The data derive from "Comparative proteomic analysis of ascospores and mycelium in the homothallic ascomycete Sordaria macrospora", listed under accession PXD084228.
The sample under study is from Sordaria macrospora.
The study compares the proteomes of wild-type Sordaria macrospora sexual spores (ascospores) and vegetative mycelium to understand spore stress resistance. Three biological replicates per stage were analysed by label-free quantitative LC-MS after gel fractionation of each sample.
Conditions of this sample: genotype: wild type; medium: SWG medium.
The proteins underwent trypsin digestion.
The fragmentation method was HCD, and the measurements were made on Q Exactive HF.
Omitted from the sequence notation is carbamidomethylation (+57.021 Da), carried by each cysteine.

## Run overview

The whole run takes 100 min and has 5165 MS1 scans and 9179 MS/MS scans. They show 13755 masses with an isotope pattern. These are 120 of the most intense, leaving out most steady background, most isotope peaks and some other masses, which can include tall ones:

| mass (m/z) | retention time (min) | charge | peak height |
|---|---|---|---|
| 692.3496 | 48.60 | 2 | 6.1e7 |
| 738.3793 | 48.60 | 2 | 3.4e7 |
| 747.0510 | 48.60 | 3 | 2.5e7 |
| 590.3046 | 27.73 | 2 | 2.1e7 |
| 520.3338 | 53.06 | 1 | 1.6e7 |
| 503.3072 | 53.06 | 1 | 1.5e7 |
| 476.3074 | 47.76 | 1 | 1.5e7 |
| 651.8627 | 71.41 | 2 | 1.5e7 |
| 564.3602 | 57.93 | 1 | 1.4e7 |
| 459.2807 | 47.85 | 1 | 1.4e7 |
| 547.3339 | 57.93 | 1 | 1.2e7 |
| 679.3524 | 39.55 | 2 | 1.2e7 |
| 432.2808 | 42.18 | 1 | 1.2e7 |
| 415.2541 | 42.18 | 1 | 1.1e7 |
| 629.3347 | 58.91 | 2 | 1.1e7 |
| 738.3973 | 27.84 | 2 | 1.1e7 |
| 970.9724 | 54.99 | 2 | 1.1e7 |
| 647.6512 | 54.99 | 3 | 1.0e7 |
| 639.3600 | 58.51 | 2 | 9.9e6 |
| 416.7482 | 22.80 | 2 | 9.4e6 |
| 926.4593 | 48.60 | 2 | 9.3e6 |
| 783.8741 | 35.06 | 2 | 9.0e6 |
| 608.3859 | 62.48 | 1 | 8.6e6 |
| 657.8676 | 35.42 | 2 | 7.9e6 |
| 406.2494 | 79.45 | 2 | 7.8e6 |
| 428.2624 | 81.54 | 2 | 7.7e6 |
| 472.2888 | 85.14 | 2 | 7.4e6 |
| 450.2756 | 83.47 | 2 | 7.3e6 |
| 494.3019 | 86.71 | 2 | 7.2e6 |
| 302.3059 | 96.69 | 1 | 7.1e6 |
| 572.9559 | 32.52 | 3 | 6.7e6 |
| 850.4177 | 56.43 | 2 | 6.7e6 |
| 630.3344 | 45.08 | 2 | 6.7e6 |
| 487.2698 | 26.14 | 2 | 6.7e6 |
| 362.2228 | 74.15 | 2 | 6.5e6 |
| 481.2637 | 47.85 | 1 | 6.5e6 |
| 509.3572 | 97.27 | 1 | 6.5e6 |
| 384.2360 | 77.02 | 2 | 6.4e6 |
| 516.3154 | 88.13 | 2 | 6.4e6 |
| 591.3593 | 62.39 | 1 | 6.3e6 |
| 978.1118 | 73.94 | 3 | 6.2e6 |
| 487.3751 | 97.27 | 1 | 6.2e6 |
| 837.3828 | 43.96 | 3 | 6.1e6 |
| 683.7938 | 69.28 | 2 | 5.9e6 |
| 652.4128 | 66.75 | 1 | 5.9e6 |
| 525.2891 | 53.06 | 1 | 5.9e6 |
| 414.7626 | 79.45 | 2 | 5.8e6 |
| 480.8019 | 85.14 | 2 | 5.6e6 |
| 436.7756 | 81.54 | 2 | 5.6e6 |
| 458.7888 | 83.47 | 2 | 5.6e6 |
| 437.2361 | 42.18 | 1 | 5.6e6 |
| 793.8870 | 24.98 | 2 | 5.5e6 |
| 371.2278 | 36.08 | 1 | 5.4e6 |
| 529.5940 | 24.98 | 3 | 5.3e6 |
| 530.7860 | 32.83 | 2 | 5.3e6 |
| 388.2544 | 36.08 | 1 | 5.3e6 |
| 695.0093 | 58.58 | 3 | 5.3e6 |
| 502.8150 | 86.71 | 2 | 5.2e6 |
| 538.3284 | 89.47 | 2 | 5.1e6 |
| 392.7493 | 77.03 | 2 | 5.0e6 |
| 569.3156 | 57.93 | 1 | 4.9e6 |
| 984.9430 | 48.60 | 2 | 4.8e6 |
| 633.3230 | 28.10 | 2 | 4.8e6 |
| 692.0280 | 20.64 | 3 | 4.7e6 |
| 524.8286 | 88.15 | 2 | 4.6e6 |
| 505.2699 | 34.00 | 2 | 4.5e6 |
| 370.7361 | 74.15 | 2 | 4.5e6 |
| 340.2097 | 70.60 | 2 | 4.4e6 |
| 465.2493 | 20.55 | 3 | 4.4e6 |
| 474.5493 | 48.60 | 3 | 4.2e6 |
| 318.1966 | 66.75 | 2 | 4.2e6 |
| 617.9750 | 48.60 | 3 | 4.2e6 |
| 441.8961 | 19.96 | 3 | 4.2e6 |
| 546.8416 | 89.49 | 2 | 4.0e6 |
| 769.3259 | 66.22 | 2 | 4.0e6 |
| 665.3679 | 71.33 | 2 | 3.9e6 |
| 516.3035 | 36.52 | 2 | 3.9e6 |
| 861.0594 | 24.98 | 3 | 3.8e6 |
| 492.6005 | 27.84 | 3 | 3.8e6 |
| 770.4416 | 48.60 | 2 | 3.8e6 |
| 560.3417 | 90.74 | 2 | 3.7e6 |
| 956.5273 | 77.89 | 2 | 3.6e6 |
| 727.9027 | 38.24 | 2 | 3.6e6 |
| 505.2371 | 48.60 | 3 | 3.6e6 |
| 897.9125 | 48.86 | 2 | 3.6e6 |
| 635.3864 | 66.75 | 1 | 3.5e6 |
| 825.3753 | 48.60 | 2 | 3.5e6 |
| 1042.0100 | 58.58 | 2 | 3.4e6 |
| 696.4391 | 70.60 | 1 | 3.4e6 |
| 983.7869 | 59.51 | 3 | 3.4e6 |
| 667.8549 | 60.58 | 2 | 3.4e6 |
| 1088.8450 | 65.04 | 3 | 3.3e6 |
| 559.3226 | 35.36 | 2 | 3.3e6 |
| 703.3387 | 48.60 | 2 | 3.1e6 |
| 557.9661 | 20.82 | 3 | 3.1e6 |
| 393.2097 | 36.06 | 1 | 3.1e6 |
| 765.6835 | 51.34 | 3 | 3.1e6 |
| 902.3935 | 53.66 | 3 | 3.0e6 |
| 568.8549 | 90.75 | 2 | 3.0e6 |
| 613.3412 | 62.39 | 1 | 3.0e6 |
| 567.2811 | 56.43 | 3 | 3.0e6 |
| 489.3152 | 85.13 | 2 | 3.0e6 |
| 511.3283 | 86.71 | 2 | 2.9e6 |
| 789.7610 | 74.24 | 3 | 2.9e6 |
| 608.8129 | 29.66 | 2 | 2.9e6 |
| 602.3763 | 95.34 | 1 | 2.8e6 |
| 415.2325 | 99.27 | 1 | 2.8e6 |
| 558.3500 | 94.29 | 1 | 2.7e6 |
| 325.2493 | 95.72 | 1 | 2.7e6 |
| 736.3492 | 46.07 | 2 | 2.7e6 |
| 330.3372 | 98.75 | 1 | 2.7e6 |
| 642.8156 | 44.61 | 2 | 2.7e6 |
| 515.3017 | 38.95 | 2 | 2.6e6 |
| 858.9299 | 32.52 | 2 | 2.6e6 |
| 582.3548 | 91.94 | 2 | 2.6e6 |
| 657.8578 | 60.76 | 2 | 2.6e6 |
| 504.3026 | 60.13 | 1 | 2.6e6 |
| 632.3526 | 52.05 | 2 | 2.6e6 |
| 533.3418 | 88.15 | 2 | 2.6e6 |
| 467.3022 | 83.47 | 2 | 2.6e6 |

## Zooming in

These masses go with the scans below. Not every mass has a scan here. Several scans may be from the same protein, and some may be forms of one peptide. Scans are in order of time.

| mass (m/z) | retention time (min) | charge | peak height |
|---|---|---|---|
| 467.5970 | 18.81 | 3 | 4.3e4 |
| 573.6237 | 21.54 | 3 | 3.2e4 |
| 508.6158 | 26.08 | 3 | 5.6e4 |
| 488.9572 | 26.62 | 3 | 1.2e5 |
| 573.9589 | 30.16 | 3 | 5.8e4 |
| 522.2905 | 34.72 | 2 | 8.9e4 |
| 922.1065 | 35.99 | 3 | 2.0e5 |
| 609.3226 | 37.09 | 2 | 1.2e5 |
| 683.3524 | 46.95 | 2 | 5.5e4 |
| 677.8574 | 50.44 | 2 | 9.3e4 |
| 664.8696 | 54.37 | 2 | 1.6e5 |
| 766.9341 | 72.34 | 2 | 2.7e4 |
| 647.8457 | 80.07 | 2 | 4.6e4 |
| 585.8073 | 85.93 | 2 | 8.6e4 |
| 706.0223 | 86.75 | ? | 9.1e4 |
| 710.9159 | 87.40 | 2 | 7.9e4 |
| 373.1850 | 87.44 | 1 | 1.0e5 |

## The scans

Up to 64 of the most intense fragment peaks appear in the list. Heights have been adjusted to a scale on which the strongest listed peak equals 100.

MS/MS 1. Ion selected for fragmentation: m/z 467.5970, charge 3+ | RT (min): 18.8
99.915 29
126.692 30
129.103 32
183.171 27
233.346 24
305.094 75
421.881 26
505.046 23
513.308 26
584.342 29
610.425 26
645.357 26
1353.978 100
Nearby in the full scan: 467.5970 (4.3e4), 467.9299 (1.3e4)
Peptide candidates: {"KAEALAATAQAEVK": 0.60, "other": 0.40}
Peak annotations: y1-H2O at 129.103, b6 at 584.342, b5 at 513.308, y6 at 645.357

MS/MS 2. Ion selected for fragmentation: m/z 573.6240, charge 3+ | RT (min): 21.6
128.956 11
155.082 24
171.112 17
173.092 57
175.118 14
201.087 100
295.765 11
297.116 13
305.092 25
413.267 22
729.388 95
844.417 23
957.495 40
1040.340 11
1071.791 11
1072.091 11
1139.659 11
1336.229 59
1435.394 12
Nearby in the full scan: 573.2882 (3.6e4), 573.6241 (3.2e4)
Peptide candidates: {"AEAPTPGHLDPETVQR isolated at M+1": 0.90}
Peak annotations: b2 at 201.087, y6 at 729.388, a2 at 173.092, y8 at 957.495, internal-PG at 155.082, y7 at 844.417, y1 at 175.118

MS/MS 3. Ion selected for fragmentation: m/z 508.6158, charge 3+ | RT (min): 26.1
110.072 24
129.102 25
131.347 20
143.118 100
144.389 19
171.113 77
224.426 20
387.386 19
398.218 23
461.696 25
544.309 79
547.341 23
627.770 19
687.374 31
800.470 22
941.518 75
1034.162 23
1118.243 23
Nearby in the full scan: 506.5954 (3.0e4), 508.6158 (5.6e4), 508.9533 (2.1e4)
Peptide candidates: {"VAAQNVLFHPNVSK": 0.60, "other": 0.40}
Peak annotations: a2 at 143.118, y5 at 544.309, b2 at 171.113, y8 at 941.518, y1-H2O at 129.102, H immonium at 110.072, internal-LFH at 398.218

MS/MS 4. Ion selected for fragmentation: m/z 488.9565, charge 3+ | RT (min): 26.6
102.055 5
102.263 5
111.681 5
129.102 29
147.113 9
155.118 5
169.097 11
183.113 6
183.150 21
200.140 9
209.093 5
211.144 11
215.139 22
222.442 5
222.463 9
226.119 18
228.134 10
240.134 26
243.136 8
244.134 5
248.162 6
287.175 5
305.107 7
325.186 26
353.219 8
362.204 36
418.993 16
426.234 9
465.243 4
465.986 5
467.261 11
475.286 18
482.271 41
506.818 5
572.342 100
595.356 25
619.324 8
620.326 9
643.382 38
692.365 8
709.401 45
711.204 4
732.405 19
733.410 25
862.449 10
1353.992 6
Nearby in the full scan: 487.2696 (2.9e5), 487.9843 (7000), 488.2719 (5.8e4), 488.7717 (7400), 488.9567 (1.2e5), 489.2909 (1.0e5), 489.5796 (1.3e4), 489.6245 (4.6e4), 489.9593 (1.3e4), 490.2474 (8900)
Peptide candidates: {"NKPAALNLAPLNTK": 0.99}
Peak annotations: y5 at 572.342, b7 at 709.401, b5 at 482.271, y6 at 643.382, y3 at 362.204, y1-H2O at 129.102, internal-PAA at 240.134, internal-PLN at 325.186, b6 at 595.356, internal-PL-CO at 183.150, y4 at 475.286, b2-NH3 at 226.119, internal-PA at 169.097, internal-PAALN at 467.261, internal-PL at 211.144, internal-LN at 228.134, internal-PLNT at 426.234, internal-LN-CO at 200.140, y1 at 147.113, b7-NH3 at 692.365, internal-PAAL at 353.219, y2 at 248.162, b5-NH3 at 465.243

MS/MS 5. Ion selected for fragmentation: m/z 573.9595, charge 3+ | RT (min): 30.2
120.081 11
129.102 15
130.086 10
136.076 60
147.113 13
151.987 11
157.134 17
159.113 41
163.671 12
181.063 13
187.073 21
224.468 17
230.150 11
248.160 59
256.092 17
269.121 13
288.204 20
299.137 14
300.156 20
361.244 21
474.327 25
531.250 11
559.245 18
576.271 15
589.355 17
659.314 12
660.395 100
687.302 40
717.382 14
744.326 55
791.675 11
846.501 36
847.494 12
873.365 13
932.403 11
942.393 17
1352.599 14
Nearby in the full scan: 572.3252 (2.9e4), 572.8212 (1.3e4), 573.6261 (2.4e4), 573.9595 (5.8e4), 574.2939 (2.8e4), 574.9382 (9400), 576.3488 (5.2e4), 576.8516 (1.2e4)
Peptide candidates: {"ERESGQGESVADLLTK isolated at M+1": 0.99}
Peak annotations: y6 at 660.395, y2 at 248.160, b7 at 744.326, b6 at 687.302, y8 at 846.501, y4 at 474.327, internal-GE at 187.073, y3 at 361.244, internal-ADL at 300.156, b5 at 559.245, b9-H2O at 942.393, y5 at 589.355, y1-H2O at 129.102, b8 at 873.365, y1 at 147.113, b2-NH3 at 269.121, a6 at 659.314, a5 at 531.250, y2-H2O at 230.150, y1-NH3 at 130.086

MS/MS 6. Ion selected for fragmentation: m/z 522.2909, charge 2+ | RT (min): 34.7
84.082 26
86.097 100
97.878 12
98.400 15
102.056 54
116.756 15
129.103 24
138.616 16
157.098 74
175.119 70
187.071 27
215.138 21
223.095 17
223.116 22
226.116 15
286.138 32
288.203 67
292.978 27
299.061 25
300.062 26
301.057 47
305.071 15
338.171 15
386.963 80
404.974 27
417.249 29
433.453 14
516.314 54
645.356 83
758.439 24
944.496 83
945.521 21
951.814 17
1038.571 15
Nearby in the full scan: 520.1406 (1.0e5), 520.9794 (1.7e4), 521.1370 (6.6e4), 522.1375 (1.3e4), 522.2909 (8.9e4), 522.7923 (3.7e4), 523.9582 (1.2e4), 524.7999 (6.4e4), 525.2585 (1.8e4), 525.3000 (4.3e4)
Peptide candidates: {"VGELEVELR": 0.99}
Peak annotations: L/I immonium at 86.097, y5 at 645.356, y8 at 944.496, b2 at 157.098, y1 at 175.119, y2 at 288.203, y4 at 516.314, E immonium at 102.056, b3 at 286.138, y3 at 417.249, internal-GE at 187.071, a2 at 129.103, y6 at 758.439

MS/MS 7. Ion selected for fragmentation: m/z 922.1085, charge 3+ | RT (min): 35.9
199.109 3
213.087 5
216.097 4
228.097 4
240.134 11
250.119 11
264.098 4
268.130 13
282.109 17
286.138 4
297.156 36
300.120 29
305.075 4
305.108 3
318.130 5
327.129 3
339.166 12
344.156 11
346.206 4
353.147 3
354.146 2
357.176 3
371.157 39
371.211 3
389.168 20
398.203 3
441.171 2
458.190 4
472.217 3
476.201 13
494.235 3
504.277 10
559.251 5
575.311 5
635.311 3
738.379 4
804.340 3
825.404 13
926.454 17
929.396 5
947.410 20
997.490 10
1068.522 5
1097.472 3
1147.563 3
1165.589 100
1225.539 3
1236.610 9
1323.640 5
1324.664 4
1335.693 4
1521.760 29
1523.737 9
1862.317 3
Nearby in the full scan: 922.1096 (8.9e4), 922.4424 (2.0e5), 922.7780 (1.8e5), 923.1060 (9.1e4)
Peptide candidates: {"(ac)-TSSASQQNTPAQPTSAPAATSYASAAGAK": 0.99}
Peak annotations: y13 at 1165.589, b4-H2O at 371.157, internal-PAQ at 297.156, y17 at 1521.760, b3-H2O at 300.120, b4 at 389.168, b9 at 947.410, y10 at 926.454, b5 at 476.201, y9 at 825.404, internal-PTS-H2O at 268.130, internal-SQQ at 344.156, internal-APA at 240.134, y6 at 504.277, y11 at 997.490, y14 at 1236.610, y15 at 1323.640, b9-H2O at 929.396, y12 at 1068.522, b3 at 318.130, b2-H2O at 213.087, y7 at 575.311, internal-PTS at 286.138, y8 at 738.379, b5-H2O at 458.190, internal-SQ at 216.097, y4 at 346.206, internal-PTSA at 357.176, internal-TP at 199.109, y13-H2O at 1147.563, b11-H2O at 1097.472, b12-H2O at 1225.539, internal-TPAQ at 398.203

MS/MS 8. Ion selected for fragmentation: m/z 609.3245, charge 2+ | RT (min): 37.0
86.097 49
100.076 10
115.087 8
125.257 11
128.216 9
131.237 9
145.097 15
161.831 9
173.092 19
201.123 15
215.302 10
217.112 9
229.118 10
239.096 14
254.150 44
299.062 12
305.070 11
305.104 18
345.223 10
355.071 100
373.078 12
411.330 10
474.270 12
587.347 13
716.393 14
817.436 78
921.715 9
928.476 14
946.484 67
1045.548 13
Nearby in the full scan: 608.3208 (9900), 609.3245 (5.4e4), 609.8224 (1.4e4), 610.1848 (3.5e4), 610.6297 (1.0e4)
Peptide candidates: {"ATVETELEGLR": 0.99}
Peak annotations: y7 at 817.436, y8 at 946.484, L/I immonium at 86.097, b3-H2O at 254.150, b2 at 173.092, internal-TV at 201.123, a2 at 145.097, y8-H2O at 928.476, y6 at 716.393, y9 at 1045.548, y5 at 587.347, y4 at 474.270, y3 at 345.223, internal-VE at 229.118

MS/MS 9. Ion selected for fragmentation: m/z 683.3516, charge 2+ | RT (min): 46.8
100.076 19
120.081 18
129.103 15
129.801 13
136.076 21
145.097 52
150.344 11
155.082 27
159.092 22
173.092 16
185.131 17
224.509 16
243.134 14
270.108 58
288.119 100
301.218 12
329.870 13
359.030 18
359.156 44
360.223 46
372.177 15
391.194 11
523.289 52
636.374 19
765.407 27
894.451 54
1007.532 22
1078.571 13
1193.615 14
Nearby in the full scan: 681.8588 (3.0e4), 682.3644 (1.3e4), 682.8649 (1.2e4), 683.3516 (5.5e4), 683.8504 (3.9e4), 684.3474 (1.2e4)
Peptide candidates: {"ATDALEELYNVK": 0.99}
Peak annotations: b3 at 288.119, b3-H2O at 270.108, y7 at 894.451, y4 at 523.289, a2 at 145.097, y3 at 360.223, b4 at 359.156, y6 at 765.407, b2-H2O at 155.082, y8 at 1007.532, Y immonium at 136.076, y5 at 636.374, b2 at 173.092, internal-LEE at 372.177, y1-H2O at 129.103, y10 at 1193.615, internal-LE at 243.134, y9 at 1078.571, internal-LYN at 391.194

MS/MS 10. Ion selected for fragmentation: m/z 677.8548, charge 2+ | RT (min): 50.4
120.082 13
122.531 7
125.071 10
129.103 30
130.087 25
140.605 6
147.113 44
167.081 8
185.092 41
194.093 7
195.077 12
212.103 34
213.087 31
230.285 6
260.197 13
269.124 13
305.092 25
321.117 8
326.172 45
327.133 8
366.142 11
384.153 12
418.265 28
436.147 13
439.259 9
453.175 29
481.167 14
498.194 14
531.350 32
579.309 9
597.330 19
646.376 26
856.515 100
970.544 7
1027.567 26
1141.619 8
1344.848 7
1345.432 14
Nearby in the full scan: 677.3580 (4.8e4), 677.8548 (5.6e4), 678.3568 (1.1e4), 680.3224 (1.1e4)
Peptide candidates: {"DPNGNPLDLSAIK isolated at M+1": 0.99}
Peak annotations: y8 at 856.515, internal-PLD at 326.172, y1 at 147.113, a2 at 185.092, internal-PN at 212.103, y5 at 531.350, b2 at 213.087, y1-H2O at 129.103, y4 at 418.265, y10 at 1027.567, y6 at 646.376, y1-NH3 at 130.087, b5 at 498.194, b5-NH3 at 481.167, y2 at 260.197, internal-PNG at 269.124, b2-H2O at 195.077, b4 at 384.153, b4-H2O at 366.142, b3 at 327.133, y11 at 1141.619, y9 at 970.544

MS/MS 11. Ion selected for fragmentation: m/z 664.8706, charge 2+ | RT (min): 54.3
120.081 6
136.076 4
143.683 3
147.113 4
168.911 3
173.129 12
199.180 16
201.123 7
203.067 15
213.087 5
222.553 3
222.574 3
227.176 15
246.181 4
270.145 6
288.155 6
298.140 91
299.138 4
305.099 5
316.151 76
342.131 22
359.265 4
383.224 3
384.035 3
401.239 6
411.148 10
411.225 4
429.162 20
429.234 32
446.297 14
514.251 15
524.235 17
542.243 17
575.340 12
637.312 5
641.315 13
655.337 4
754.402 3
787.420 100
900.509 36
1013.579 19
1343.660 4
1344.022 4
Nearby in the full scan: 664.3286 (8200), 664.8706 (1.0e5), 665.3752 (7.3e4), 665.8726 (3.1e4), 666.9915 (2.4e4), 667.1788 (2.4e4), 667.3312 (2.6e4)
Peptide candidates: {"DSIIIPDESIVK": 0.99}
Peak annotations: y7 at 787.420, b3-H2O at 298.140, b3 at 316.151, y8 at 900.509, b4 at 429.234, internal-PDE at 342.131, internal-PDES at 429.162, y9 at 1013.579, internal-PDESI at 542.243, internal-II-CO at 199.180, b2 at 203.067, internal-II at 227.176, y4 at 446.297, internal-PDESIV at 641.315, internal-SI-CO at 173.129, y5 at 575.340, internal-SI at 201.123, a4 at 401.239, a3 at 288.155, internal-PD at 213.087, y1 at 147.113, y2 at 246.181, b4-H2O at 411.225, y3 at 359.265, b7 at 754.402

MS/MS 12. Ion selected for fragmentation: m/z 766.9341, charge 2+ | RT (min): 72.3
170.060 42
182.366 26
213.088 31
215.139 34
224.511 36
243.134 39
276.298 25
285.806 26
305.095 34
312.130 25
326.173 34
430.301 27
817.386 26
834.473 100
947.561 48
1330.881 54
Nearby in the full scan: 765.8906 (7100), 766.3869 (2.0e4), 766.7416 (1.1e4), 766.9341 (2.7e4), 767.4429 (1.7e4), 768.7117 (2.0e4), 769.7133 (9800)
Peptide candidates: {"ETIEILFQEGLIK": 0.90}
Peak annotations: y7 at 834.473, y8 at 947.561, b3-H2O at 326.173, b2-H2O at 213.088, y4 at 430.301

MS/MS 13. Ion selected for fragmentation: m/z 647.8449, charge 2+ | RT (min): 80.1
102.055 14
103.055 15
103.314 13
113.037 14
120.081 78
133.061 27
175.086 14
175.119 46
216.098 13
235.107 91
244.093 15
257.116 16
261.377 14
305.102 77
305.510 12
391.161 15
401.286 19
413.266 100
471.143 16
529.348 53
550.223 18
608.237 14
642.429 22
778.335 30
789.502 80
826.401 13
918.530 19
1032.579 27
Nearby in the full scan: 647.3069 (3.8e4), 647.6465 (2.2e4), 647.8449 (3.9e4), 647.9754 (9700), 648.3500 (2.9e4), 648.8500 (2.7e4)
Peptide candidates: {"DFNEFIQLLR": 0.99}
Peak annotations: a2 at 235.107, y6 at 789.502, F immonium at 120.081, y4 at 529.348, y1 at 175.119, y8 at 1032.579, y5 at 642.429, y3 at 401.286, y7 at 918.530, internal-NE at 244.093, internal-FNE at 391.161, E immonium at 102.055, internal-NE-CO at 216.098

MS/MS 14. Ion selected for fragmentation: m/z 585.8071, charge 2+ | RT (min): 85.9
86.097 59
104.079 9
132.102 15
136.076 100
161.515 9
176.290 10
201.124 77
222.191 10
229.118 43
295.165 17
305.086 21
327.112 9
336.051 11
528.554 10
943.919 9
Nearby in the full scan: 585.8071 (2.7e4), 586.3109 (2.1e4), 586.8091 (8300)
Peptide candidates: {"DIVSFNSLYL": 0.90}
Peak annotations: Y immonium at 136.076, a2 at 201.124, L/I immonium at 86.097, b2 at 229.118, y2 at 295.165, y1 at 132.102

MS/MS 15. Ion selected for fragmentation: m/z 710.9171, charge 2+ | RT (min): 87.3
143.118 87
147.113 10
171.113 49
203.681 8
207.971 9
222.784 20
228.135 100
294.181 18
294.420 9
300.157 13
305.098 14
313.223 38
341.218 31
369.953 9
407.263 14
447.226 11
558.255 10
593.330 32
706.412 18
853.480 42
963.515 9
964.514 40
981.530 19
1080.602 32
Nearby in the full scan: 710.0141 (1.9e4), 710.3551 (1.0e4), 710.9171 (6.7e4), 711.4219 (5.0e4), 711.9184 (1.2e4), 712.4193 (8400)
Peptide candidates: {"GLGLVQFIGELFK": 0.99}
Peak annotations: b3 at 228.135, a2 at 143.118, b2 at 171.113, y7 at 853.480, y8-NH3 at 964.514, a4 at 313.223, y5 at 593.330, y9 at 1080.602, b4 at 341.218, y8 at 981.530, y6 at 706.412, y2 at 294.181, y3 at 407.263, internal-IGE at 300.157, internal-FIGE at 447.226, y1 at 147.113, y8-H2O at 963.515

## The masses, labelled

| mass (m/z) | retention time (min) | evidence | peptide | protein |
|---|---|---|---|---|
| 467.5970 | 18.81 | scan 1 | KAEALAATAQAEVK (uncertain) | Nucleoprotein TPR/MLP1 domain-containing protein (A0A8S8ZY40), if the peptide is right |
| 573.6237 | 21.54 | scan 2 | AEAPTPGHLDPETVQR isolated at M+1 | MIF4G domain-containing protein (A0A8S8ZRA9) |
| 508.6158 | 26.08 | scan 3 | VAAQNVLFHPNVSK (uncertain) | Nucleoporin (A0A8S8ZEC8), if the peptide is right |
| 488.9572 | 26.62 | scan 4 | NKPAALNLAPLNTK | MIF4G domain-containing protein (A0A8S8ZRA9) |
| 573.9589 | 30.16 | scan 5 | ERESGQGESVADLLTK isolated at M+1 | MIF4G domain-containing protein (A0A8S8ZRA9) |
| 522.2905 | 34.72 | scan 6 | VGELEVELR | Nucleoprotein TPR/MLP1 domain-containing protein (A0A8S8ZY40) |
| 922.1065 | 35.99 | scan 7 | (ac)-TSSASQQNTPAQPTSAPAATSYASAAGAK | MIF4G domain-containing protein (A0A8S8ZRA9) |
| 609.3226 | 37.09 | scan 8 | ATVETELEGLR | Nucleoprotein TPR/MLP1 domain-containing protein (A0A8S8ZY40) |
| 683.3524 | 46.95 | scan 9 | ATDALEELYNVK | Nucleoprotein TPR/MLP1 domain-containing protein (A0A8S8ZY40) |
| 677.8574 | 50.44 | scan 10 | DPNGNPLDLSAIK isolated at M+1 | MIF4G domain-containing protein (A0A8S8ZRA9) |
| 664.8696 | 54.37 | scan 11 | DSIIIPDESIVK | Helicase C-terminal domain-containing protein (A0A8S8ZMF1) |
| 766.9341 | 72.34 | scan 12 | ETIEILFQEGLIK | Helicase C-terminal domain-containing protein (A0A8S8ZMF1) |
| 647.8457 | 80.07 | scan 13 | DFNEFIQLLR | Nucleoporin (A0A8S8ZEC8) |
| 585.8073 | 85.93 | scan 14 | DIVSFNSLYL | Helicase C-terminal domain-containing protein (A0A8S8ZMF1) |
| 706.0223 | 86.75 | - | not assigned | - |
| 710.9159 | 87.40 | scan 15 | GLGLVQFIGELFK | MIF4G domain-containing protein (A0A8S8ZRA9) |
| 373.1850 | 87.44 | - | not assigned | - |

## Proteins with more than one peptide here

- Scans 2, 4, 5, 7, 10 and 15: 6 peptides of MIF4G domain-containing protein (SMACR_02142, A0A8S8ZRA9). These scans cover residues 2-30, 437-449, 714-729, 748-761, 991-1006 and 1151-1163 of its 1426 residues.
- Scans 6, 8 and 9: 3 peptides of Nucleoprotein TPR/MLP1 domain-containing protein (SMACR_00642, A0A8S8ZY40). These scans cover residues 398-409, 912-920 and 1510-1520 of its 2072 residues. Scan 1 may belong here too.
- Scans 11, 12 and 14: 3 peptides of Helicase C-terminal domain-containing protein (SMACR_04070, A0A8S8ZMF1). These scans cover residues 132-144, 280-291 and 710-719 of its 719 residues.